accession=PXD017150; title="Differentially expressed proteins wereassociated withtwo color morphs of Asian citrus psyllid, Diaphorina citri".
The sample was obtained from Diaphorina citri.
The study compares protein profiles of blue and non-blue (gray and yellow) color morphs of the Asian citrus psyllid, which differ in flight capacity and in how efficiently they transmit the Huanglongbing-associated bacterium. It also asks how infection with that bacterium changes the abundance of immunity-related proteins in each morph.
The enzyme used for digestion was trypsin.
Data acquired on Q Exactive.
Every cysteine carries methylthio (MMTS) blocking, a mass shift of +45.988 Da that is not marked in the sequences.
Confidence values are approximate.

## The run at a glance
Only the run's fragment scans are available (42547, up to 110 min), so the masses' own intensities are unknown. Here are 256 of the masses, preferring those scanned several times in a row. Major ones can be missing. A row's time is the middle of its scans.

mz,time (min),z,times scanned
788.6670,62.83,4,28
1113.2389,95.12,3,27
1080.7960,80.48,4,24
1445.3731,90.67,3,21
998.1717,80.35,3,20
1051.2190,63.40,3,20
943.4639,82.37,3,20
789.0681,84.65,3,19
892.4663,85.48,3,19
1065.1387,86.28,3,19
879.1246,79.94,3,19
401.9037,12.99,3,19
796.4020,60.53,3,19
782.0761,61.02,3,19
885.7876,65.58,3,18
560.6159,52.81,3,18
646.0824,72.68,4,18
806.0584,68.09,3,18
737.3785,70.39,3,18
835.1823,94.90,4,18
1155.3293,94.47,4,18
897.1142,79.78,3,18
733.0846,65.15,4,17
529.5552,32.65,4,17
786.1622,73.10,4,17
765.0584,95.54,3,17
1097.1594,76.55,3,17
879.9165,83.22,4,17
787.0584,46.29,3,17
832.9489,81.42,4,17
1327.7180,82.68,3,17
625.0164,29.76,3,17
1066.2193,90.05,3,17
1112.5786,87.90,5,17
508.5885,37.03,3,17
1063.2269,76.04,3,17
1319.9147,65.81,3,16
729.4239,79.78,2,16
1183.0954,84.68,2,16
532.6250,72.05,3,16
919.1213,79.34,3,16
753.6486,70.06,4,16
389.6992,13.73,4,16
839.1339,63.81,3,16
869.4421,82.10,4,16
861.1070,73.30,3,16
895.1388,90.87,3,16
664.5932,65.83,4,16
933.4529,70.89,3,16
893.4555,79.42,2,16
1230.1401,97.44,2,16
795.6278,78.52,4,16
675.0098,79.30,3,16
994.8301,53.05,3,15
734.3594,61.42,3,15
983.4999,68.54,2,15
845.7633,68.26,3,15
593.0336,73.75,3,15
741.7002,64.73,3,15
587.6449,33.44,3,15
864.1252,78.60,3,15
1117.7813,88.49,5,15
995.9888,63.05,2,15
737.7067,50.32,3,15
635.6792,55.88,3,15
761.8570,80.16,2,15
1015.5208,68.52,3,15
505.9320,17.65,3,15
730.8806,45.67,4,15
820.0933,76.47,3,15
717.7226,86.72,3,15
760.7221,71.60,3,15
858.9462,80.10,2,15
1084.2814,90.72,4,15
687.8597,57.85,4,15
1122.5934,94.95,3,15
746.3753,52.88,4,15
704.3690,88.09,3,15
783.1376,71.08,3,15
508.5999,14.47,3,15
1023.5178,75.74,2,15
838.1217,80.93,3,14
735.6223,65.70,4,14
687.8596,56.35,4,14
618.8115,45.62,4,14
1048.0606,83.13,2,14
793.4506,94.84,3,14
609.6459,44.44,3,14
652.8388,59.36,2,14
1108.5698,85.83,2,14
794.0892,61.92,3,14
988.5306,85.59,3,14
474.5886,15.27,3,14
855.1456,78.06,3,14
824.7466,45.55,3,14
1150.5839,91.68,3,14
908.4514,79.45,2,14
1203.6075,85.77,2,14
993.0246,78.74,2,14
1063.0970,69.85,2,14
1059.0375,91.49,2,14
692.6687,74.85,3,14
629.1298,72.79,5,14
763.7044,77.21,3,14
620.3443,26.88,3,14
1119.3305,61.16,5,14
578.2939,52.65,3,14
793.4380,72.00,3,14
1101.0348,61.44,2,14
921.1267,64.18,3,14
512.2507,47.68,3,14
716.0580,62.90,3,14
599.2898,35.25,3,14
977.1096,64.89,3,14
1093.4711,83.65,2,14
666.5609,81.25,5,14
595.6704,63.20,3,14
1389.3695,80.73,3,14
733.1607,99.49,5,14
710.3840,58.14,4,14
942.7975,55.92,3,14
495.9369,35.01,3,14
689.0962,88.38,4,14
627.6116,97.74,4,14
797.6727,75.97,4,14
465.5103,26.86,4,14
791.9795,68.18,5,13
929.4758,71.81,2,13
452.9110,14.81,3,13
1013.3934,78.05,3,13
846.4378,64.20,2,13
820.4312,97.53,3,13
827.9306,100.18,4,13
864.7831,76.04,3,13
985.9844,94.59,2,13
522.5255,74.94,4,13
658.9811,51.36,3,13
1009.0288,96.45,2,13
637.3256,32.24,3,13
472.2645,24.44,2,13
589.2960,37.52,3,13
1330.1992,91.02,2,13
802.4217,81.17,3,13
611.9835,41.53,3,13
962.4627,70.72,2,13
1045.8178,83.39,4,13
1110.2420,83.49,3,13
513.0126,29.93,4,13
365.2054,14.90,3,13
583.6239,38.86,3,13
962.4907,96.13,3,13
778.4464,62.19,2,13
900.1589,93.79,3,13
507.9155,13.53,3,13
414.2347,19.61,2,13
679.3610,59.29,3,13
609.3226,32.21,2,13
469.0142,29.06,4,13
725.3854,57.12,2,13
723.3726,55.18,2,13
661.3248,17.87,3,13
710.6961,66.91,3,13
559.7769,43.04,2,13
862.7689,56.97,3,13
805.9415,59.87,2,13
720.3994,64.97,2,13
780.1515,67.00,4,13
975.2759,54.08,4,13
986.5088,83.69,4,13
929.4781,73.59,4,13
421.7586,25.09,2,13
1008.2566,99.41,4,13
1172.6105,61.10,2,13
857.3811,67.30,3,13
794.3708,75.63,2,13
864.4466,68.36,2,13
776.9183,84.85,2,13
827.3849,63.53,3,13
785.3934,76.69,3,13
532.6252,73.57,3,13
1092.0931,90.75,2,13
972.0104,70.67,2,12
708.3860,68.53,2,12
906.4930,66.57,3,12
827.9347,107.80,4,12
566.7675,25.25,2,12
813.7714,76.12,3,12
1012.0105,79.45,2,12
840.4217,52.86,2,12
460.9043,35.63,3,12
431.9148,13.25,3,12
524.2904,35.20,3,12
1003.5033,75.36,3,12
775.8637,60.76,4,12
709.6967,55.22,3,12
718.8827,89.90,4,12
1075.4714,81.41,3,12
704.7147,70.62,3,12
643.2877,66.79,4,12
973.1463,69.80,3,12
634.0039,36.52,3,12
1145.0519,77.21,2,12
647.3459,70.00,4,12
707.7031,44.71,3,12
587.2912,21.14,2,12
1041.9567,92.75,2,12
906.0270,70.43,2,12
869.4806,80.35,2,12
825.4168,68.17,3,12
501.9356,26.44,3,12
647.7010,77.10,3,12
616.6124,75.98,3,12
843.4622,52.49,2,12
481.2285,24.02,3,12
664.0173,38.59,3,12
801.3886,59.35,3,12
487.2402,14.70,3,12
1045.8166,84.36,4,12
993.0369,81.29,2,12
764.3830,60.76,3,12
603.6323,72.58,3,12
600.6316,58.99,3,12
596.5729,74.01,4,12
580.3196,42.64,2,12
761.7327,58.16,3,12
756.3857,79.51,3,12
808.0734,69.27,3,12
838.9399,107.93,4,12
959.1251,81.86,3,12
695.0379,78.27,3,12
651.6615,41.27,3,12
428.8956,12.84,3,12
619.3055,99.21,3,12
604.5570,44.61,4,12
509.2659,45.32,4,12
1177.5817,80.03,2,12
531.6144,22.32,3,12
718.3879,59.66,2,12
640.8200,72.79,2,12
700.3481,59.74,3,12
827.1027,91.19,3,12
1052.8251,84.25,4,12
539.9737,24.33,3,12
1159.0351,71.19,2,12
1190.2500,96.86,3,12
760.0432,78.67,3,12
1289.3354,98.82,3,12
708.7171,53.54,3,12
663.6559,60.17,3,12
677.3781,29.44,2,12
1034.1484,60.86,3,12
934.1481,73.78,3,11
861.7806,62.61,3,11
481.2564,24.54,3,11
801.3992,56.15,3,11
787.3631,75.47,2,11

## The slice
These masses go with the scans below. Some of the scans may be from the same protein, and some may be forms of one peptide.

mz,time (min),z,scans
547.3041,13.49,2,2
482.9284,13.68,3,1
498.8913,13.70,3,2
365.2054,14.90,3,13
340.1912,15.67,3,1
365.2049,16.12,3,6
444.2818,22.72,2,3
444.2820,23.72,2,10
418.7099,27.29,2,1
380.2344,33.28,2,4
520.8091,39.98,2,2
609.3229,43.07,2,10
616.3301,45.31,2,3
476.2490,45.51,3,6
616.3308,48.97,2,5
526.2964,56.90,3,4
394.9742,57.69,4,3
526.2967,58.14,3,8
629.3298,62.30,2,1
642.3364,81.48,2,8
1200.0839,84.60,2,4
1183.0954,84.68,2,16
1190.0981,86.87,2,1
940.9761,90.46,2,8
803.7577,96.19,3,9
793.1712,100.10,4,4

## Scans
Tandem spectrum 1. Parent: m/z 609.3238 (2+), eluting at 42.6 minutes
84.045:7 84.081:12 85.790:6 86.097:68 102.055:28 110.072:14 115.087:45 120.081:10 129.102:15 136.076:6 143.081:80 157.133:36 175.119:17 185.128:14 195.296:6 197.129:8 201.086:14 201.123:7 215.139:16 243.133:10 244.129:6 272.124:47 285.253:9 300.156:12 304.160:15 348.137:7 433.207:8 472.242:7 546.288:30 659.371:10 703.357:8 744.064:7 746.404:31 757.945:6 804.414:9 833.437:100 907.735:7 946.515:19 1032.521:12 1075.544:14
Proposed sequence: AAEISSILEER, 99%
From: ATP synthase subunit alpha, mitochondrial-like (LOC108253615, A0A3Q0JCM3)
Peaks accounted for:
84.045 7 imm E-H2O
84.081 12 ?
85.790 6 ?
86.097 68 imm L/I
102.055 28 imm E
110.072 14 ?
115.087 45 a2
120.081 10 ?
129.102 15 ?
136.076 6 ?
143.081 80 b2
157.133 36 ?
175.119 17 y1
185.128 14 ?
195.296 6 ?
197.129 8 ?
201.086 14 internal AE
201.123 7 internal IS
215.139 16 internal EI-CO
243.133 10 internal EI
244.129 6 a3
272.124 47 b3
285.253 9 ?
300.156 12 ?
304.160 15 y2
348.137 7 ?
433.207 8 y3
472.242 7 b5
546.288 30 y4
659.371 10 y5
703.357 8 ?
744.064 7 ?
746.404 31 y6
757.945 6 ?
804.414 9 ?
833.437 100 y7
907.735 7 ?
946.515 19 y8
1032.521 12 ?
1075.544 14 ?
Probably co-isolated: AIDLTDDGGVLK, 2+, precursor 608.82. Ions: 185.128 (b2), 300.156 (b3), 703.357 (y7), 804.414 (y8), 1032.521 (y10)

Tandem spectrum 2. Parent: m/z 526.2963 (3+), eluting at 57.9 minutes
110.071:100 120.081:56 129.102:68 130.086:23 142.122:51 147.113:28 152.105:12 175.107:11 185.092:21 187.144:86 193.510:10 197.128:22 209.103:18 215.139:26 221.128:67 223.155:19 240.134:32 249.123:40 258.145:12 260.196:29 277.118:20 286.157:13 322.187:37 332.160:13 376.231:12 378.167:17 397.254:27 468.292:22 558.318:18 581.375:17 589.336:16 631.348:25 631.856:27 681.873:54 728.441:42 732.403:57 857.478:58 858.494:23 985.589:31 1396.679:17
Proposed sequence: ITTFEKEFLAHIK, 99%
From: ATP synthase subunit alpha, mitochondrial-like (LOC108253615, A0A3Q0JCM3)
Peaks accounted for:
110.071 100 imm H
120.081 56 imm F
129.102 68 y1-H2O
130.086 23 y1-NH3
142.122 51 ?
147.113 28 y1
152.105 12 ?
175.107 11 ?
185.092 21 ?
187.144 86 a2
193.510 10 ?
197.128 22 b2-H2O
209.103 18 internal AH
215.139 26 b2
221.128 67 internal TF-CO
223.155 19 ?
240.134 32 internal EK-H2O
249.123 40 internal TF
258.145 12 internal EK
260.196 29 y2
277.118 20 internal FE
286.157 13 ?
322.187 37 internal LAH
332.160 13 ?
376.231 12 ?
378.167 17 internal TFE
397.254 27 y3
468.292 22 y4
558.318 18 ?
581.375 17 y5
589.336 16 ?
631.348 25 y10++
631.856 27 ?
681.873 54 y11++
728.441 42 y6
732.403 57 y12++
857.478 58 y7
858.494 23 ?
985.589 31 y8
1396.679 17 ?

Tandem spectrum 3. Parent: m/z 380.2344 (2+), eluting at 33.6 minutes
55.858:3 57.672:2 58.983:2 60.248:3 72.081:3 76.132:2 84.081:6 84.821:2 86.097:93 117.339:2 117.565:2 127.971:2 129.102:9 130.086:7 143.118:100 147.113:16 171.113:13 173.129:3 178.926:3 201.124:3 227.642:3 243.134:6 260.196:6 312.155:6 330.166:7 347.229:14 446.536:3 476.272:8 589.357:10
Proposed sequence: GLLESIK, 90%
From: ATP synthase subunit alpha, mitochondrial-like (LOC108253615, A0A3Q0JCM3)
Peaks accounted for:
55.858 3 ?
57.672 2 ?
58.983 2 ?
60.248 3 ?
72.081 3 ?
76.132 2 ?
84.081 6 imm K-NH3
84.821 2 ?
86.097 93 imm L/I
117.339 2 ?
117.565 2 ?
127.971 2 ?
129.102 9 y1-H2O
130.086 7 y1-NH3
143.118 100 a2
147.113 16 y1
171.113 13 b2
173.129 3 internal SI-CO
178.926 3 ?
201.124 3 internal SI
227.642 3 ?
243.134 6 internal LE
260.196 6 y2
312.155 6 internal LES-H2O
330.166 7 internal LES
347.229 14 y3
446.536 3 ?
476.272 8 y4
589.357 10 y5

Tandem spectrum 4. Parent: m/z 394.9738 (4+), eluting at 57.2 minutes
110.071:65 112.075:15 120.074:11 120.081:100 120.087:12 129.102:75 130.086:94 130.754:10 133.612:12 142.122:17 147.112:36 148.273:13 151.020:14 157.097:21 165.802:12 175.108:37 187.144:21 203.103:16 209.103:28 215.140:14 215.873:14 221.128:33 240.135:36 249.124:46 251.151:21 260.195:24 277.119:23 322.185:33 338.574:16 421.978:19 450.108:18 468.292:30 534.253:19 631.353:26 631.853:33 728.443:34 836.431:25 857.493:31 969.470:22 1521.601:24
Same neutral mass as scan 2, at another charge. Recurring here: that scan's b2, y1, y2, y4, y6, y7 and y10++.
Proposed sequence: ITTFEKEFLAHIK, 99%
From: ATP synthase subunit alpha, mitochondrial-like (LOC108253615, A0A3Q0JCM3)
Peaks accounted for:
110.071 65 imm H
112.075 15 ?
120.074 11 ?
120.081 100 imm F
120.087 12 ?
129.102 75 y1-H2O
130.086 94 y1-NH3
130.754 10 ?
133.612 12 ?
142.122 17 ?
147.112 36 y1
148.273 13 ?
151.020 14 ?
157.097 21 ?
165.802 12 ?
175.108 37 internal TT-CO
187.144 21 a2
203.103 16 internal TT
209.103 28 internal AH
215.140 14 b2
215.873 14 ?
221.128 33 internal TF-CO
240.135 36 ?
249.124 46 internal TF
251.151 21 internal HI
260.195 24 y2
277.119 23 internal FE
322.185 33 internal LAH
338.574 16 ?
421.978 19 ?
450.108 18 ?
468.292 30 y4
534.253 19 internal FEKE
631.353 26 y10++
631.853 33 y10++ 13C
728.443 34 y6
836.431 25 ?
857.493 31 y7
969.470 22 ?
1521.601 24 ?

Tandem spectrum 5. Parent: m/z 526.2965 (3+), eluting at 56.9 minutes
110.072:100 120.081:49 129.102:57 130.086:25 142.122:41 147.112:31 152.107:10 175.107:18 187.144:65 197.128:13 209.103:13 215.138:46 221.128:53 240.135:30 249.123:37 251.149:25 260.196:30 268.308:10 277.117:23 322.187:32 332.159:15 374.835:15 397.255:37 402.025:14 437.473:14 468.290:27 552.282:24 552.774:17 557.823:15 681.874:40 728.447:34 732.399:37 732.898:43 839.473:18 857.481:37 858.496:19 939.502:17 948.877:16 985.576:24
The same precursor as scan 2. The peaks in common include scan 2's y2, y3, y4, y6, y7, y8, y11++ and y12++.
Proposed sequence: ITTFEKEFLAHIK, 99%
From: ATP synthase subunit alpha, mitochondrial-like (LOC108253615, A0A3Q0JCM3)
Peaks accounted for:
110.072 100 imm H
120.081 49 imm F
129.102 57 y1-H2O
130.086 25 y1-NH3
142.122 41 ?
147.112 31 y1
152.107 10 ?
175.107 18 ?
187.144 65 a2
197.128 13 b2-H2O
209.103 13 internal AH
215.138 46 b2
221.128 53 internal TF-CO
240.135 30 ?
249.123 37 internal TF
251.149 25 internal HI
260.196 30 y2
268.308 10 ?
277.117 23 internal FE
322.187 32 internal LAH
332.159 15 ?
374.835 15 ?
397.255 37 y3
402.025 14 ?
437.473 14 ?
468.290 27 y4
552.282 24 ?
552.774 17 ?
557.823 15 y9++
681.874 40 y11++
728.447 34 y6
732.399 37 y12++
732.898 43 y12++ 13C
839.473 18 y7-H2O
857.481 37 y7
858.496 19 ?
939.502 17 ?
948.877 16 ?
985.576 24 y8

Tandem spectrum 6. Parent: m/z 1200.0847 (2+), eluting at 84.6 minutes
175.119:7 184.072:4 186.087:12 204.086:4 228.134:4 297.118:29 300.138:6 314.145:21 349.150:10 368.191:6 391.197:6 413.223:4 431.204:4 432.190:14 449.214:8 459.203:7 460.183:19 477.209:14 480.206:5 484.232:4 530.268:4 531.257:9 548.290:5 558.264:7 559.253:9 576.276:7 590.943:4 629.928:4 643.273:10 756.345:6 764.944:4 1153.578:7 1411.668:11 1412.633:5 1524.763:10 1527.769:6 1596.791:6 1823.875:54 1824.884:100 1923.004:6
Proposed sequence: QGQYVPMAIEEQVAVIYCGVR, 99%
From: ATP synthase subunit alpha, mitochondrial-like (LOC108253615, A0A3Q0JCM3)
Peaks accounted for:
175.119 7 y1
184.072 4 ?
186.087 12 b2
204.086 4 ?
228.134 4 internal QV
297.118 29 b3-NH3
300.138 6 internal PMA
314.145 21 b3
349.150 10 internal GQY
368.191 6 ?
391.197 6 internal QYV
413.223 4 internal PMAI
431.204 4 ?
432.190 14 ?
449.214 8 a4
459.203 7 b4-H2O
460.183 19 b4-NH3
477.209 14 b4
480.206 5 y4
484.232 4 ?
530.268 4 ?
531.257 9 ?
548.290 5 ?
558.264 7 b5-H2O
559.253 9 b5-NH3
576.276 7 b5
590.943 4 ?
629.928 4 ?
643.273 10 y5
756.345 6 y6
764.944 4 ?
1153.578 7 y10
1411.668 11 y12
1412.633 5 ?
1524.763 10 y13
1527.769 6 ?
1596.791 6 ?
1823.875 54 y16
1824.884 100 y16 13C
1923.004 6 ?

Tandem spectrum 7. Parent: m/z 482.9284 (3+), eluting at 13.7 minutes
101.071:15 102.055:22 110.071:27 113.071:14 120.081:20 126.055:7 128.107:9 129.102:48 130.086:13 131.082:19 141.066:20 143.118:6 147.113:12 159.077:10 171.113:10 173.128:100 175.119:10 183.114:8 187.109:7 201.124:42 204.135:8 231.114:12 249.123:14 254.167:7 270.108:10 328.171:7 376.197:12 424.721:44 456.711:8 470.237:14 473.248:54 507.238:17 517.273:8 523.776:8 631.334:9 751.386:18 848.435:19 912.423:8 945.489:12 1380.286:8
Proposed sequence: TVVTTPPPHSASPR, 99%
From: LIM domain and actin-binding protein 1 (LOC103513156, A0A3Q0J699)
Peaks accounted for:
101.071 15 ?
102.055 22 ?
110.071 27 imm H
113.071 14 ?
120.081 20 ?
126.055 7 ?
128.107 9 ?
129.102 48 ?
130.086 13 ?
131.082 19 internal SA-CO
141.066 20 internal SA-H2O
143.118 6 ?
147.113 12 ?
159.077 10 internal SA
171.113 10 ?
173.128 100 a2
175.119 10 y1
183.114 8 b2-H2O
187.109 7 ?
201.124 42 b2
204.135 8 ?
231.114 12 ?
249.123 14 ?
254.167 7 ?
270.108 10 ?
328.171 7 ?
376.197 12 y7++
424.721 44 y8++
456.711 8 ?
470.237 14 ?
473.248 54 y9++
507.238 17 ?
517.273 8 y5
523.776 8 y10++
631.334 9 ?
751.386 18 y7
848.435 19 y8
912.423 8 ?
945.489 12 y9
1380.286 8 ?

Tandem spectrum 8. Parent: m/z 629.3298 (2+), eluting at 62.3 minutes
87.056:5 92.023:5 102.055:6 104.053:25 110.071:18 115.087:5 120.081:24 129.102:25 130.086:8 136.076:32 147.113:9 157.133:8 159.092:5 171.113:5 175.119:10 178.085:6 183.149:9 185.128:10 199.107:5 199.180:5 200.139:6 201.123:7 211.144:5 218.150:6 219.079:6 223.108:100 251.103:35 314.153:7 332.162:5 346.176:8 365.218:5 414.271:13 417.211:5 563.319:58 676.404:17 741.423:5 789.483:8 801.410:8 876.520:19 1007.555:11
Proposed sequence: SYMSLIPTFAK, 99%
From: Transcription factor A, mitochondrial (LOC103521671, A0A1S3DPI2)
Peaks accounted for:
87.056 5 ?
92.023 5 ?
102.055 6 ?
104.053 25 imm M
110.071 18 ?
115.087 5 ?
120.081 24 imm F
129.102 25 y1-H2O
130.086 8 y1-NH3
136.076 32 imm Y
147.113 9 y1
157.133 8 ?
159.092 5 ?
171.113 5 internal PT-CO
175.119 10 ?
178.085 6 ?
183.149 9 internal IP-CO
185.128 10 ?
199.107 5 internal PT
199.180 5 ?
200.139 6 y2-H2O
201.123 7 y2-NH3
211.144 5 internal IP
218.150 6 y2
219.079 6 internal MS
223.108 100 a2
251.103 35 b2
314.153 7 internal MSL-H2O
332.162 5 internal MSL
346.176 8 internal PTF
365.218 5 y3
414.271 13 ?
417.211 5 internal PTFA
563.319 58 y5
676.404 17 y6
741.423 5 ?
789.483 8 y7
801.410 8 ?
876.520 19 y8
1007.555 11 y9

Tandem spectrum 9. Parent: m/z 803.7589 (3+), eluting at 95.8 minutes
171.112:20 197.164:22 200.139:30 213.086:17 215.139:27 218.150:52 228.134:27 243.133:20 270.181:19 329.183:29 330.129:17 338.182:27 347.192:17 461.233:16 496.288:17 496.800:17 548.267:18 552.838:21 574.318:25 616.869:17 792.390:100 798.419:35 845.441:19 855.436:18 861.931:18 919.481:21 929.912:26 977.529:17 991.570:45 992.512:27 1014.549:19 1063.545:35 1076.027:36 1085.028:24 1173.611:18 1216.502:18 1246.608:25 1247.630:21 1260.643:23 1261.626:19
Proposed sequence: no confident match

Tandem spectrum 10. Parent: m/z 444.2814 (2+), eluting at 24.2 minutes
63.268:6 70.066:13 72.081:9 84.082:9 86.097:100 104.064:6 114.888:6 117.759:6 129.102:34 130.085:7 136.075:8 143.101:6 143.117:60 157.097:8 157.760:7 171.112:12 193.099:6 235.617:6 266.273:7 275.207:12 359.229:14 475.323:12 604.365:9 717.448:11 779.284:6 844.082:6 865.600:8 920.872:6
Relative to scan 3, this peptide measures about 128.09 Da heavier. Shared peaks include scan 3's b2. Moved by the same mass: scan 3's y1 to 275.207 (y2 here), y3 to 475.323 (y4 here), y4 to 604.365 (y5 here), y5 to 717.448 (y6 here).
Proposed sequence: GLLESIKK, 99%
From: ATP synthase subunit alpha, mitochondrial-like (LOC108253615, A0A3Q0JCM3)
Peaks accounted for:
63.268 6 ?
70.066 13 ?
72.081 9 ?
84.082 9 imm K-NH3
86.097 100 imm L/I
104.064 6 ?
114.888 6 ?
117.759 6 ?
129.102 34 y1-H2O
130.085 7 y1-NH3
136.075 8 ?
143.101 6 ?
143.117 60 a2
157.097 8 ?
157.760 7 ?
171.112 12 b2
193.099 6 ?
235.617 6 ?
266.273 7 ?
275.207 12 y2
359.229 14 y6++
475.323 12 y4
604.365 9 y5
717.448 11 y6
779.284 6 ?
844.082 6 ?
865.600 8 ?
920.872 6 ?

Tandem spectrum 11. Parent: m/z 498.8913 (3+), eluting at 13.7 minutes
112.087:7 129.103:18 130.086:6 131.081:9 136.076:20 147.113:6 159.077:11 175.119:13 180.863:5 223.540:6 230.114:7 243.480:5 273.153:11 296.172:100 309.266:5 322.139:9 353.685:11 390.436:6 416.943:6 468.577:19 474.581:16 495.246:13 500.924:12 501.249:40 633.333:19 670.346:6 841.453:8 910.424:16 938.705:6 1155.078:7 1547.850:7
Proposed sequence: unknown

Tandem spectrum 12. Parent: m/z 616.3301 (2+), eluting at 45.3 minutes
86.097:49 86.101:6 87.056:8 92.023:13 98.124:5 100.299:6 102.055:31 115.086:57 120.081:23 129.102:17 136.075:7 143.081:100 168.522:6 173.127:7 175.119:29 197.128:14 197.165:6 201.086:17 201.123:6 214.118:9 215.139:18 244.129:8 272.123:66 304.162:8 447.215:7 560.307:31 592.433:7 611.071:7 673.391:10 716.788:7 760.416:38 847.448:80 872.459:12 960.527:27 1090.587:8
Against scan 1, the neutral mass is about 14.01 Da heavier. The peaks in common include that scan's b2, b3, y1 and y2. Moved by the same mass: scan 1's y3 to 447.215, y4 to 560.307, y5 to 673.391, y6 to 760.416, y7 to 847.448.
Proposed sequence: AAEISSILE[+14.0157]ER, 80%; alternatively AAEISSILEE[+14.0157]R, 5%
The doubt is over which residue is modified.
From: ATP synthase subunit alpha, mitochondrial-like (LOC108253615, A0A3Q0JCM3)
Peaks accounted for (first sequence):
86.097 49 imm L/I
86.101 6 ?
87.056 8 ?
92.023 13 ?
98.124 5 ?
100.299 6 ?
102.055 31 imm E
115.086 57 a2
120.081 23 ?
129.102 17 ?
136.075 7 ?
143.081 100 b2
168.522 6 ?
173.127 7 internal IS-CO
175.119 29 y1
197.128 14 ?
197.165 6 ?
201.086 17 internal AE
201.123 6 internal IS
214.118 9 ?
215.139 18 ?
244.129 8 a3
272.123 66 b3
304.162 8 y2
447.215 7 y3
560.307 31 y4
592.433 7 ?
611.071 7 ?
673.391 10 y5
716.788 7 ?
760.416 38 y6
847.448 80 y7
872.459 12 ?
960.527 27 y8
1090.587 8 ?

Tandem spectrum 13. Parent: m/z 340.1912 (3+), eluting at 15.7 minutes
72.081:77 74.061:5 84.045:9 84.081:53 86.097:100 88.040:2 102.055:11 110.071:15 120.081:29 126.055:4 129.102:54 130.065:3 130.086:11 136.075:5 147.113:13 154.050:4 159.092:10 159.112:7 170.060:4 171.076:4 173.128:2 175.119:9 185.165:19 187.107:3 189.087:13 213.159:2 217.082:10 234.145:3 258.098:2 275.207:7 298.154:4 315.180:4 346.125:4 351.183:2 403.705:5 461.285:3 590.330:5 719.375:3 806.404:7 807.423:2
Proposed sequence: LVSEEWKK, 99%
From: Transcription factor A, mitochondrial (LOC103521671, A0A1S3DPI2)
Peaks accounted for:
72.081 77 imm V
74.061 5 y1++
84.045 9 imm E-H2O
84.081 53 imm K-NH3
86.097 100 imm L/I
88.040 2 ?
102.055 11 imm E
110.071 15 ?
120.081 29 ?
126.055 4 ?
129.102 54 y1-H2O
130.065 3 ?
130.086 11 y1-NH3
136.075 5 ?
147.113 13 y1
154.050 4 ?
159.092 10 imm W
159.112 7 internal VS-CO
170.060 4 ?
171.076 4 ?
173.128 2 ?
175.119 9 ?
185.165 19 a2
187.107 3 internal VS
189.087 13 internal SE-CO
213.159 2 b2
217.082 10 internal SE
234.145 3 ?
258.098 2 ?
275.207 7 y2
298.154 4 ?
315.180 4 internal WK
346.125 4 internal SEE
351.183 2 y5-H2O++
403.705 5 y6++
461.285 3 y3
590.330 5 y4
719.375 3 y5
806.404 7 y6
807.423 2 ?

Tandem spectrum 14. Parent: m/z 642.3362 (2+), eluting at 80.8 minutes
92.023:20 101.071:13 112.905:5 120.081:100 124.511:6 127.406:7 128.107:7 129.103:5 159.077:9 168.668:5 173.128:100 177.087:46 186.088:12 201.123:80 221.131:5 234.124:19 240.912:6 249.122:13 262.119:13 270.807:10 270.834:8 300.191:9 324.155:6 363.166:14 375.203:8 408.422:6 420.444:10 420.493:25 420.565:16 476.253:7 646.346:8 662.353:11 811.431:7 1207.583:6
Proposed sequence: TVVTNFLANFTG, 90%
From: ATP synthase subunit alpha, mitochondrial-like (LOC108253615, A0A3Q0JCM3)
Peaks accounted for:
92.023 20 ?
101.071 13 ?
112.905 5 ?
120.081 100 imm F
124.511 6 ?
127.406 7 ?
128.107 7 ?
129.103 5 ?
159.077 9 y2-H2O
168.668 5 ?
173.128 100 a2
177.087 46 y2
186.088 12 internal AN
201.123 80 b2
221.131 5 ?
234.124 19 internal NF-CO
240.912 6 ?
249.122 13 internal FT
262.119 13 internal NF
270.807 10 ?
270.834 8 ?
300.191 9 b3
324.155 6 y3
363.166 14 internal TNF
375.203 8 internal NFL
408.422 6 ?
420.444 10 ?
420.493 25 ?
420.565 16 ?
476.253 7 internal TNFL
646.346 8 ?
662.353 11 b6
811.431 7 ?
1207.583 6 ?

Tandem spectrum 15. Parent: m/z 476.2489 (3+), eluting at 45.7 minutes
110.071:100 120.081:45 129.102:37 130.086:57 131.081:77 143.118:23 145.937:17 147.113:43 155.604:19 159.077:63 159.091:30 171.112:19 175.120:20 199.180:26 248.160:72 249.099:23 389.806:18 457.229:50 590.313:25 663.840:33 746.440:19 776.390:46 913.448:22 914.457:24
Proposed sequence: unidentified

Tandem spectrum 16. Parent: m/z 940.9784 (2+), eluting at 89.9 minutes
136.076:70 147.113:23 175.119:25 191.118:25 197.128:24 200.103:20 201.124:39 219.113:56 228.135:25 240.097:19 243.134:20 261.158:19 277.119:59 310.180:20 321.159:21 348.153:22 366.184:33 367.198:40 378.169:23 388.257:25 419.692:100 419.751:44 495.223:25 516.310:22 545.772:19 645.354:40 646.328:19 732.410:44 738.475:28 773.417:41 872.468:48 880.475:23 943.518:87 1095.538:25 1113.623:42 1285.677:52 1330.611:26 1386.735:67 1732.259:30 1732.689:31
Proposed sequence: no peptide assigned

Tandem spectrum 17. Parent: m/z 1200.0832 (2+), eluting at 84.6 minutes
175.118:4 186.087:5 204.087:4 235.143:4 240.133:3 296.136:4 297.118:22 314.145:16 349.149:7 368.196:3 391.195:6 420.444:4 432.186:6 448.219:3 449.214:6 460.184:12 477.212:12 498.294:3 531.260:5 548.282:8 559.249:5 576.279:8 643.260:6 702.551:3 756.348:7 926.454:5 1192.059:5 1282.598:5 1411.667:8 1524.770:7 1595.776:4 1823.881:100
The same precursor as scan 6 and at about the same time. The peaks in common include that scan's b4, b5, y1, y5, y6, y12, y13 and y16.
Proposed sequence: QGQYVPMAIEEQVAVIYCGVR, 99%
From: ATP synthase subunit alpha, mitochondrial-like (LOC108253615, A0A3Q0JCM3)
Peaks accounted for:
175.118 4 y1
186.087 5 b2
204.087 4 ?
235.143 4 ?
240.133 3 ?
296.136 4 b3-H2O
297.118 22 b3-NH3
314.145 16 b3
349.149 7 internal GQY
368.196 3 ?
391.195 6 internal QYV
420.444 4 ?
432.186 6 ?
448.219 3 internal GQYV
449.214 6 a4
460.184 12 b4-NH3
477.212 12 b4
498.294 3 ?
531.260 5 ?
548.282 8 a5
559.249 5 b5-NH3
576.279 8 b5
643.260 6 y5
702.551 3 ?
756.348 7 y6
926.454 5 y8
1192.059 5 ?
1282.598 5 ?
1411.667 8 y12
1524.770 7 y13
1595.776 4 y14
1823.881 100 y16

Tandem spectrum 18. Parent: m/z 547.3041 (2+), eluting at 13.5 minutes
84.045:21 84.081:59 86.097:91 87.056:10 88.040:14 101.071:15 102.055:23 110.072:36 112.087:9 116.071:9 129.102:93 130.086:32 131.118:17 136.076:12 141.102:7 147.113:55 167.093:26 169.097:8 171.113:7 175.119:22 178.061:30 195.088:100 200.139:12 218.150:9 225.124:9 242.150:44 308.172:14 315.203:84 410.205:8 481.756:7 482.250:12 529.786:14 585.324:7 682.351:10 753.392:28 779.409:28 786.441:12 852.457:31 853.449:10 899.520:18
Proposed sequence: GHLDKLDPAK, 99%
From: ATP synthase subunit alpha, mitochondrial-like (LOC108253615, A0A3Q0JCM3)
Peaks accounted for:
84.045 21 ?
84.081 59 imm K-NH3
86.097 91 imm L/I
87.056 10 ?
88.040 14 imm D
101.071 15 ?
102.055 23 ?
110.072 36 imm H
112.087 9 ?
116.071 9 ?
129.102 93 y1-H2O
130.086 32 y1-NH3
131.118 17 ?
136.076 12 ?
141.102 7 internal PA-CO
147.113 55 y1
167.093 26 a2
169.097 8 internal PA
171.113 7 ?
175.119 22 ?
178.061 30 ?
195.088 100 b2
200.139 12 y2-H2O
218.150 9 y2
225.124 9 ?
242.150 44 ?
308.172 14 b3
315.203 84 y3
410.205 8 ?
481.756 7 ?
482.250 12 ?
529.786 14 ?
585.324 7 ?
682.351 10 ?
753.392 28 ?
779.409 28 b7
786.441 12 y7
852.457 31 ?
853.449 10 ?
899.520 18 y8

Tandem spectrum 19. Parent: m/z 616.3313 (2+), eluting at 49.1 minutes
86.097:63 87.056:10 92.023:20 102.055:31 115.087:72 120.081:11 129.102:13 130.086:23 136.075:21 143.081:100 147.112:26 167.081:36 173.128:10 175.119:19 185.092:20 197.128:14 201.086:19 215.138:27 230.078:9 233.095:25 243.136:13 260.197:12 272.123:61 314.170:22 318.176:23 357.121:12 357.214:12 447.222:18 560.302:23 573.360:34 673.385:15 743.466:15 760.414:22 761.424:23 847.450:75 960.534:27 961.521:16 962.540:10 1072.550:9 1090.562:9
Against scan 1, the neutral mass is about 14.02 Da heavier. The peaks in common include that scan's b2, b3 and y1. Shifted by that mass: that scan's y2 to 318.176, y3 to 447.222, y4 to 560.302, y5 to 673.385, y6 to 760.414.
Proposed sequence: AAEISSILEE[+14.0157]R, 85%
From: ATP synthase subunit alpha, mitochondrial-like (LOC108253615, A0A3Q0JCM3)
Peaks accounted for:
86.097 63 imm L/I
87.056 10 ?
92.023 20 ?
102.055 31 imm E
115.087 72 a2
120.081 11 ?
129.102 13 ?
130.086 23 ?
136.075 21 ?
143.081 100 b2
147.112 26 ?
167.081 36 ?
173.128 10 ?
175.119 19 y1
185.092 20 ?
197.128 14 ?
201.086 19 internal AE
215.138 27 internal EI-CO
230.078 9 ?
233.095 25 ?
243.136 13 internal EI
260.197 12 ?
272.123 61 b3
314.170 22 internal AEI
318.176 23 y2
357.121 12 ?
357.214 12 ?
447.222 18 y3
560.302 23 y4
573.360 34 ?
673.385 15 y5
743.466 15 ?
760.414 22 y6
761.424 23 ?
847.450 75 y7
960.534 27 y8
961.521 16 ?
962.540 10 ?
1072.550 9 y9-NH3
1090.562 9 ?

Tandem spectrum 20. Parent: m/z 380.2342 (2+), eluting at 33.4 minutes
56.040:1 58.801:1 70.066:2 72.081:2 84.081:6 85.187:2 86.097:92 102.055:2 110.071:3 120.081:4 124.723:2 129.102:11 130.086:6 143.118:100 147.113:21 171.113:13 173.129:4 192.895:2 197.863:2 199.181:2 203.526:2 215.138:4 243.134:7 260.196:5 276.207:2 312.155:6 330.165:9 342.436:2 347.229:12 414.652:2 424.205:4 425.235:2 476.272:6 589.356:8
Same precursor as scan 3 and at about the same time. Shared peaks include that scan's b2, y1, y2, y3, y4 and y5.
Proposed sequence: GLLESIK, 90%
From: ATP synthase subunit alpha, mitochondrial-like (LOC108253615, A0A3Q0JCM3)
Peaks accounted for:
56.040 1 ?
58.801 1 ?
70.066 2 ?
72.081 2 ?
84.081 6 imm K-NH3
85.187 2 ?
86.097 92 imm L/I
102.055 2 imm E
110.071 3 ?
120.081 4 ?
124.723 2 ?
129.102 11 y1-H2O
130.086 6 y1-NH3
143.118 100 a2
147.113 21 y1
171.113 13 b2
173.129 4 ?
192.895 2 ?
197.863 2 ?
199.181 2 ?
203.526 2 ?
215.138 4 internal LE-CO
243.134 7 internal LE
260.196 5 y2
276.207 2 ?
312.155 6 internal LES-H2O
330.165 9 internal LES
342.436 2 ?
347.229 12 y3
414.652 2 ?
424.205 4 ?
425.235 2 ?
476.272 6 y4
589.356 8 y5

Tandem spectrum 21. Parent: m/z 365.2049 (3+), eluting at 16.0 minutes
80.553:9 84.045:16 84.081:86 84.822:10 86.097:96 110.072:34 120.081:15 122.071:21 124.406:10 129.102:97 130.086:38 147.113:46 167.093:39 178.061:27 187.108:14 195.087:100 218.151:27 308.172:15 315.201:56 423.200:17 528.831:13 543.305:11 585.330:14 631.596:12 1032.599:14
The same neutral mass as scan 18, at another charge, but 2 min later. The peaks in common include scan 18's b2, b3, y1, y2 and y3.
Proposed sequence: GHLDKLDPAK, 99%
From: ATP synthase subunit alpha, mitochondrial-like (LOC108253615, A0A3Q0JCM3)
Peaks accounted for:
80.553 9 ?
84.045 16 ?
84.081 86 imm K-NH3
84.822 10 ?
86.097 96 imm L/I
110.072 34 imm H
120.081 15 ?
122.071 21 ?
124.406 10 ?
129.102 97 y1-H2O
130.086 38 y1-NH3
147.113 46 y1
167.093 39 a2
178.061 27 ?
187.108 14 ?
195.087 100 b2
218.151 27 y2
308.172 15 b3
315.201 56 y3
423.200 17 b4
528.831 13 ?
543.305 11 y5
585.330 14 ?
631.596 12 ?
1032.599 14 ?

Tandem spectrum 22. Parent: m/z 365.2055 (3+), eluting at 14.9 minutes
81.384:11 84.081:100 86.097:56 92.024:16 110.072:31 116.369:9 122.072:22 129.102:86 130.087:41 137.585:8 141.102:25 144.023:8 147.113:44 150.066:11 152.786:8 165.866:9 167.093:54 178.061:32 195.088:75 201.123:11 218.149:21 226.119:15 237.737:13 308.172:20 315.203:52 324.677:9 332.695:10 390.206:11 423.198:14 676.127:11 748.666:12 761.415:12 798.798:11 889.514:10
The same neutral mass as scan 18, at another charge. The peaks in common include scan 18's b2, b3, y1, y2 and y3.
Proposed sequence: GHLDKLDPAK, 99%
From: ATP synthase subunit alpha, mitochondrial-like (LOC108253615, A0A3Q0JCM3)
Peaks accounted for:
81.384 11 ?
84.081 100 imm K-NH3
86.097 56 imm L/I
92.024 16 ?
110.072 31 imm H
116.369 9 ?
122.072 22 ?
129.102 86 y1-H2O
130.087 41 y1-NH3
137.585 8 ?
141.102 25 ?
144.023 8 ?
147.113 44 y1
150.066 11 ?
152.786 8 ?
165.866 9 ?
167.093 54 a2
178.061 32 ?
195.088 75 b2
201.123 11 y2-NH3
218.149 21 y2
226.119 15 ?
237.737 13 ?
308.172 20 b3
315.203 52 y3
324.677 9 ?
332.695 10 b6++
390.206 11 b7++
423.198 14 b4
676.127 11 ?
748.666 12 ?
761.415 12 ?
798.798 11 ?
889.514 10 ?

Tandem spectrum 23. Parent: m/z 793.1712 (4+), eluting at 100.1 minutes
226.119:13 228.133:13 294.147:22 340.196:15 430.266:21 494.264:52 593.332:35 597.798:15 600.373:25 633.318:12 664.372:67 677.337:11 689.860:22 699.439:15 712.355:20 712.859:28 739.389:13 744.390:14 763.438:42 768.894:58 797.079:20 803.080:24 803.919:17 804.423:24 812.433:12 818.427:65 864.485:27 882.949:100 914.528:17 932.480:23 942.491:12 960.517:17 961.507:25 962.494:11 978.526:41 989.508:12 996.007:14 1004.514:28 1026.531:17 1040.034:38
Proposed sequence: none found

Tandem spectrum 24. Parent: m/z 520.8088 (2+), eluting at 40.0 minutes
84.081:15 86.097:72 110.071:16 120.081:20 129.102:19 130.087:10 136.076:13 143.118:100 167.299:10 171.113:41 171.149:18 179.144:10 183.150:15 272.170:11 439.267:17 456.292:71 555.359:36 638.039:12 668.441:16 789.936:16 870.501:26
Proposed sequence: AVDSLVPIGR[+14.0157], 35%
From: ATP synthase subunit alpha, mitochondrial-like (LOC108253615, A0A3Q0JCM3), if the peptide is right
Peaks accounted for:
84.081 15 ?
86.097 72 imm L/I
110.071 16 ?
120.081 20 ?
129.102 19 ?
130.087 10 ?
136.076 13 ?
143.118 100 a2
167.299 10 ?
171.113 41 b2
171.149 18 ?
179.144 10 ?
183.150 15 ?
272.170 11 ?
439.267 17 y4-NH3
456.292 71 y4
555.359 36 y5
638.039 12 ?
668.441 16 y6
789.936 16 ?
870.501 26 y8

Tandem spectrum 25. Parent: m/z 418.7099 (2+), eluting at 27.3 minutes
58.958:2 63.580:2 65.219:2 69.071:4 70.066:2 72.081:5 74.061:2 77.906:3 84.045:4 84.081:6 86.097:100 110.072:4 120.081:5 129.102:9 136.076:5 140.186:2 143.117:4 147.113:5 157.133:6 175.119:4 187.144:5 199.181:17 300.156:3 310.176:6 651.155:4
Proposed sequence: no peptide assigned

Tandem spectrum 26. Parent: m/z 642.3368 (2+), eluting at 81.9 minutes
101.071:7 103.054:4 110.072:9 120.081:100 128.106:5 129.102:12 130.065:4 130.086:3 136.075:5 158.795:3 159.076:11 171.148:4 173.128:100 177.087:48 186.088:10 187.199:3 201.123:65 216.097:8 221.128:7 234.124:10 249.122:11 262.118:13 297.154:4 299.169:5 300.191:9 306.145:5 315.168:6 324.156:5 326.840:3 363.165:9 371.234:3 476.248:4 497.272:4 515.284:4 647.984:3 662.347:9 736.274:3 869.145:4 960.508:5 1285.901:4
The same precursor as scan 14. Shared peaks include scan 14's b2, b3, b6, y2 and y3.
Proposed sequence: TVVTNFLANFTG, 99%
From: ATP synthase subunit alpha, mitochondrial-like (LOC108253615, A0A3Q0JCM3)
Peaks accounted for:
101.071 7 ?
103.054 4 ?
110.072 9 ?
120.081 100 imm F
128.106 5 ?
129.102 12 ?
130.065 4 ?
130.086 3 ?
136.075 5 ?
158.795 3 ?
159.076 11 y2-H2O
171.148 4 ?
173.128 100 a2
177.087 48 y2
186.088 10 internal AN
187.199 3 ?
201.123 65 b2
216.097 8 internal TN
221.128 7 internal FT-CO
234.124 10 internal NF-CO
249.122 11 internal FT
262.118 13 internal NF
297.154 4 internal VTN-H2O
299.169 5 internal LAN
300.191 9 b3
306.145 5 y3-H2O
315.168 6 internal VTN
324.156 5 y3
326.840 3 ?
363.165 9 internal TNF
371.234 3 ?
476.248 4 internal TNFL
497.272 4 b5-H2O
515.284 4 b5
647.984 3 ?
662.347 9 b6
736.274 3 ?
869.145 4 ?
960.508 5 b9
1285.901 4 ?

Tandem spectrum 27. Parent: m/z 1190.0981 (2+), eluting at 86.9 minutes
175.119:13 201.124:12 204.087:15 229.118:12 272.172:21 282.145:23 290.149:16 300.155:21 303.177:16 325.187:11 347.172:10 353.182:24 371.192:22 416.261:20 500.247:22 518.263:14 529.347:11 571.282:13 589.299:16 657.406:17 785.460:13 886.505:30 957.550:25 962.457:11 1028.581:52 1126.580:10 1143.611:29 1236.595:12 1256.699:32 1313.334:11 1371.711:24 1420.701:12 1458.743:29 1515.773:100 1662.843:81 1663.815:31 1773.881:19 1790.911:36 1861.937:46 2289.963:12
Proposed sequence: EVAAFAQFGSDLDAATQQLLNR[+14.0157], 60%
From: ATP synthase subunit alpha, mitochondrial-like (LOC108253615, A0A3Q0JCM3), if the peptide is right
Peaks accounted for:
175.119 13 ?
201.124 12 a2
204.087 15 ?
229.118 12 b2
272.172 21 ?
282.145 23 b3-H2O
290.149 16 internal AAF
300.155 21 b3
303.177 16 y2
325.187 11 ?
347.172 10 internal FAQ
353.182 24 b4-H2O
371.192 22 b4
416.261 20 y3
500.247 22 b5-H2O
518.263 14 b5
529.347 11 y4
571.282 13 b6-H2O
589.299 16 b6
657.406 17 y5
785.460 13 y6
886.505 30 y7
957.550 25 y8
962.457 11 ?
1028.581 52 y9
1126.580 10 y10-NH3
1143.611 29 y10
1236.595 12 b12
1256.699 32 y11
1313.334 11 ?
1371.711 24 y12
1420.701 12 ?
1458.743 29 y13
1515.773 100 y14
1662.843 81 y15
1663.815 31 ?
1773.881 19 y16-NH3
1790.911 36 y16
1861.937 46 y17
2289.963 12 ?

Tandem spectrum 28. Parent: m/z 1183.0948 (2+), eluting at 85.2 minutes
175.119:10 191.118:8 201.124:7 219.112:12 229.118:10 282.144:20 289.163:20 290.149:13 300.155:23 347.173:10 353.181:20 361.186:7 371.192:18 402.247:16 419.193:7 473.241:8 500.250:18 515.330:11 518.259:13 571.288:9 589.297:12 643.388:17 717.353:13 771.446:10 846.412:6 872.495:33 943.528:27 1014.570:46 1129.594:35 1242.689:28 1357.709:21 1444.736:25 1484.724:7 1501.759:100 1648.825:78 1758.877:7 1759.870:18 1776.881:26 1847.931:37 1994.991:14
Proposed sequence: EVAAFAQFGSDLDAATQQLLNR, 99%
From: ATP synthase subunit alpha, mitochondrial-like (LOC108253615, A0A3Q0JCM3)
Peaks accounted for:
175.119 10 y1
191.118 8 internal AF-CO
201.124 7 a2
219.112 12 internal AF
229.118 10 b2
282.144 20 b3-H2O
289.163 20 y2
290.149 13 internal AAF
300.155 23 b3
347.173 10 internal FAQ
353.181 20 b4-H2O
361.186 7 internal AAFA
371.192 18 b4
402.247 16 y3
419.193 7 ?
473.241 8 ?
500.250 18 b5-H2O
515.330 11 y4
518.259 13 b5
571.288 9 b6-H2O
589.297 12 b6
643.388 17 y5
717.353 13 b7
771.446 10 y6
846.412 6 b8-H2O
872.495 33 y7
943.528 27 y8
1014.570 46 y9
1129.594 35 y10
1242.689 28 y11
1357.709 21 y12
1444.736 25 y13
1484.724 7 y14-NH3
1501.759 100 y14
1648.825 78 y15
1758.877 7 y16-H2O
1759.870 18 y16-NH3
1776.881 26 y16
1847.931 37 y17
1994.991 14 y18

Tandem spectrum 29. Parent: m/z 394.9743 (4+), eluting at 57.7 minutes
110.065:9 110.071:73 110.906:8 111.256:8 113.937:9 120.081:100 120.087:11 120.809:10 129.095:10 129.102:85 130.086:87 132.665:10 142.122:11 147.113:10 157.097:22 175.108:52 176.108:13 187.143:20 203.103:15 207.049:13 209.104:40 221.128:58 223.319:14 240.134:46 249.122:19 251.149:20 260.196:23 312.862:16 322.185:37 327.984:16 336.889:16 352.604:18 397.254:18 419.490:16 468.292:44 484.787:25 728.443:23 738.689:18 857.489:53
The same neutral mass as scan 5, at another charge. Shared peaks include scan 5's y1, y2, y3, y4, y6 and y7.
Proposed sequence: ITTFEKEFLAHIK, 99%
From: ATP synthase subunit alpha, mitochondrial-like (LOC108253615, A0A3Q0JCM3)
Peaks accounted for:
110.065 9 ?
110.071 73 imm H
110.906 8 ?
111.256 8 ?
113.937 9 ?
120.081 100 imm F
120.087 11 ?
120.809 10 ?
129.095 10 ?
129.102 85 y1-H2O
130.086 87 y1-NH3
132.665 10 ?
142.122 11 ?
147.113 10 y1
157.097 22 ?
175.108 52 internal TT-CO
176.108 13 ?
187.143 20 a2
203.103 15 internal TT
207.049 13 ?
209.104 40 internal AH
221.128 58 internal TF-CO
223.319 14 ?
240.134 46 ?
249.122 19 internal TF
251.149 20 internal HI
260.196 23 y2
312.862 16 ?
322.185 37 internal LAH
327.984 16 ?
336.889 16 ?
352.604 18 ?
397.254 18 y3
419.490 16 ?
468.292 44 y4
484.787 25 ?
728.443 23 y6
738.689 18 ?
857.489 53 y7

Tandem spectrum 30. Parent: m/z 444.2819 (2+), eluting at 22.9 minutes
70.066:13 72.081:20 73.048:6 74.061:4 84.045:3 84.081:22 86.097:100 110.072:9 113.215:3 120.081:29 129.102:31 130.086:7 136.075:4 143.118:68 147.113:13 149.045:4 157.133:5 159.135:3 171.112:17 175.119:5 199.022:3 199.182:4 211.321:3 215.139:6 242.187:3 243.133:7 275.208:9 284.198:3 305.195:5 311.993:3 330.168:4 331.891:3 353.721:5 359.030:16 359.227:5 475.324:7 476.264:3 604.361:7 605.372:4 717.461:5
Same precursor as scan 10. The peaks in common include that scan's b2, y2, y4, y5, y6 and y6++.
Proposed sequence: GLLESIKK, 98%
From: ATP synthase subunit alpha, mitochondrial-like (LOC108253615, A0A3Q0JCM3)
Peaks accounted for:
70.066 13 ?
72.081 20 ?
73.048 6 ?
74.061 4 ?
84.045 3 imm E-H2O
84.081 22 imm K-NH3
86.097 100 imm L/I
110.072 9 ?
113.215 3 ?
120.081 29 ?
129.102 31 y1-H2O
130.086 7 y1-NH3
136.075 4 ?
143.118 68 a2
147.113 13 y1
149.045 4 ?
157.133 5 ?
159.135 3 ?
171.112 17 b2
175.119 5 ?
199.022 3 ?
199.182 4 ?
211.321 3 ?
215.139 6 internal LE-CO
242.187 3 internal IK
243.133 7 internal LE
275.208 9 y2
284.198 3 b3
305.195 5 ?
311.993 3 ?
330.168 4 internal LES
331.891 3 ?
353.721 5 ?
359.030 16 ?
359.227 5 y6++
475.324 7 y4
476.264 3 ?
604.361 7 y5
605.372 4 ?
717.461 5 y6

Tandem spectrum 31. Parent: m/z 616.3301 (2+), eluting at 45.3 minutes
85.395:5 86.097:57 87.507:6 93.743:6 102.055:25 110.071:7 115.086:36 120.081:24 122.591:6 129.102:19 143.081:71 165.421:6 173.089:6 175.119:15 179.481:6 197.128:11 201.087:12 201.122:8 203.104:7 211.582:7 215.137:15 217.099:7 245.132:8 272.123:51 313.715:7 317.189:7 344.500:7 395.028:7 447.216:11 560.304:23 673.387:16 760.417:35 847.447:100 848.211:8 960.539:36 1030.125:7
Proposed sequence: AAEISSILE[+14.0157]ER, 45%; alternatively AAEISSILEE[+14.0157]R, 45%
The doubt is over which residue is modified.
From: ATP synthase subunit alpha, mitochondrial-like (LOC108253615, A0A3Q0JCM3)
Peaks accounted for (first sequence):
85.395 5 ?
86.097 57 imm L/I
87.507 6 ?
93.743 6 ?
102.055 25 imm E
110.071 7 ?
115.086 36 a2
120.081 24 ?
122.591 6 ?
129.102 19 ?
143.081 71 b2
165.421 6 ?
173.089 6 ?
175.119 15 y1
179.481 6 ?
197.128 11 ?
201.087 12 internal AE
201.122 8 internal IS
203.104 7 ?
211.582 7 ?
215.137 15 ?
217.099 7 ?
245.132 8 ?
272.123 51 b3
313.715 7 ?
317.189 7 ?
344.500 7 ?
395.028 7 ?
447.216 11 y3
560.304 23 y4
673.387 16 y5
760.417 35 y6
847.447 100 y7
848.211 8 ?
960.539 36 y8
1030.125 7 ?

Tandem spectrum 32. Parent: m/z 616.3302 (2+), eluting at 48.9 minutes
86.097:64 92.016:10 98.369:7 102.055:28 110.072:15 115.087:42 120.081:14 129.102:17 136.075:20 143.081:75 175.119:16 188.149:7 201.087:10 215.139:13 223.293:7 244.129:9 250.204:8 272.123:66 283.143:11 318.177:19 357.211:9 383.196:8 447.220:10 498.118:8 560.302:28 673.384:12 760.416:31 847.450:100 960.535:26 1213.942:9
Same precursor as scan 19 and at about the same time. The peaks in common include that scan's y1, y2, y3, y4, y5, y6, y7 and y8.
Proposed sequence: AAEISSILEE[+14.0157]R, 85%; alternatively AAEISSILE[+14.0157]ER, 5%
The doubt is over which residue is modified.
From: ATP synthase subunit alpha, mitochondrial-like (LOC108253615, A0A3Q0JCM3)
Peaks accounted for (first sequence):
86.097 64 imm L/I
92.016 10 ?
98.369 7 ?
102.055 28 imm E
110.072 15 ?
115.087 42 a2
120.081 14 ?
129.102 17 ?
136.075 20 ?
143.081 75 b2
175.119 16 y1
188.149 7 ?
201.087 10 internal AE
215.139 13 ?
223.293 7 ?
244.129 9 a3
250.204 8 ?
272.123 66 b3
283.143 11 ?
318.177 19 y2
357.211 9 ?
383.196 8 ?
447.220 10 y3
498.118 8 ?
560.302 28 y4
673.384 12 y5
760.416 31 y6
847.450 100 y7
960.535 26 y8
1213.942 9 ?

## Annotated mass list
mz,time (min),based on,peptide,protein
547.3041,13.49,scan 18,GHLDKLDPAK,"ATP synthase subunit alpha, mitochondrial-like (A0A3Q0JCM3)"
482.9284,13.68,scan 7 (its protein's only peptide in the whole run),TVVTTPPPHSASPR,LIM domain and actin-binding protein 1 (A0A3Q0J699) (rests on one peptide)
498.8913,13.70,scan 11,no label,-
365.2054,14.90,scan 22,GHLDKLDPAK,"ATP synthase subunit alpha, mitochondrial-like (A0A3Q0JCM3)"
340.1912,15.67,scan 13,LVSEEWKK,"Transcription factor A, mitochondrial (A0A1S3DPI2)"
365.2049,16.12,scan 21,GHLDKLDPAK,"ATP synthase subunit alpha, mitochondrial-like (A0A3Q0JCM3)"
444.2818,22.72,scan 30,GLLESIKK,"ATP synthase subunit alpha, mitochondrial-like (A0A3Q0JCM3)"
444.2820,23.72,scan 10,GLLESIKK,"ATP synthase subunit alpha, mitochondrial-like (A0A3Q0JCM3)"
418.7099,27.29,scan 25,no label,-
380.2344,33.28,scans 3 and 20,GLLESIK,"ATP synthase subunit alpha, mitochondrial-like (A0A3Q0JCM3)"
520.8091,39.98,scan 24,AVDSLVPIGR[+14.0157] (only a guess),"ATP synthase subunit alpha, mitochondrial-like (A0A3Q0JCM3), if the peptide is right"
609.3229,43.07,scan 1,AAEISSILEER,"ATP synthase subunit alpha, mitochondrial-like (A0A3Q0JCM3)"
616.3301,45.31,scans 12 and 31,AAEISSILE[+14.0157]ER (site uncertain),"ATP synthase subunit alpha, mitochondrial-like (A0A3Q0JCM3)"
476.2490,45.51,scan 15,no label,-
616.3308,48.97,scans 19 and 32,AAEISSILEE[+14.0157]R,"ATP synthase subunit alpha, mitochondrial-like (A0A3Q0JCM3)"
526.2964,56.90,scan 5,ITTFEKEFLAHIK,"ATP synthase subunit alpha, mitochondrial-like (A0A3Q0JCM3)"
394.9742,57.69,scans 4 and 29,ITTFEKEFLAHIK,"ATP synthase subunit alpha, mitochondrial-like (A0A3Q0JCM3)"
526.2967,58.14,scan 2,ITTFEKEFLAHIK,"ATP synthase subunit alpha, mitochondrial-like (A0A3Q0JCM3)"
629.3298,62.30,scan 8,SYMSLIPTFAK,"Transcription factor A, mitochondrial (A0A1S3DPI2)"
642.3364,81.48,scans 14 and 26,TVVTNFLANFTG,"ATP synthase subunit alpha, mitochondrial-like (A0A3Q0JCM3)"
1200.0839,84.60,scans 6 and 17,QGQYVPMAIEEQVAVIYCGVR,"ATP synthase subunit alpha, mitochondrial-like (A0A3Q0JCM3)"
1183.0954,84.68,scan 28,EVAAFAQFGSDLDAATQQLLNR,"ATP synthase subunit alpha, mitochondrial-like (A0A3Q0JCM3)"
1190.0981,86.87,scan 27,EVAAFAQFGSDLDAATQQLLNR[+14.0157] (uncertain),"ATP synthase subunit alpha, mitochondrial-like (A0A3Q0JCM3), if the peptide is right"
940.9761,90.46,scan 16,no label,-
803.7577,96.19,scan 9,no label,-
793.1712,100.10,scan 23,no label,-

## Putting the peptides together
- Scans 1, 2, 3, 4, 5, 6, 10, 12, 14, 17, 18, 19, 20, 21, 22, 26, 28, 29, 30, 31 and 32: 8 peptides of ATP synthase subunit alpha, mitochondrial-like (LOC108253615, A0A3Q0JCM3). These scans cover residues 43-53, 435-456, 466-509, 514-521 and 535-546 of its 546 residues. Scans 24 and 27 may belong here too.
- Scans 8 and 13: 2 peptides of Transcription factor A, mitochondrial (LOC103521671, A0A1S3DPI2). These scans cover residues 82-89 and 178-188 of its 254 residues.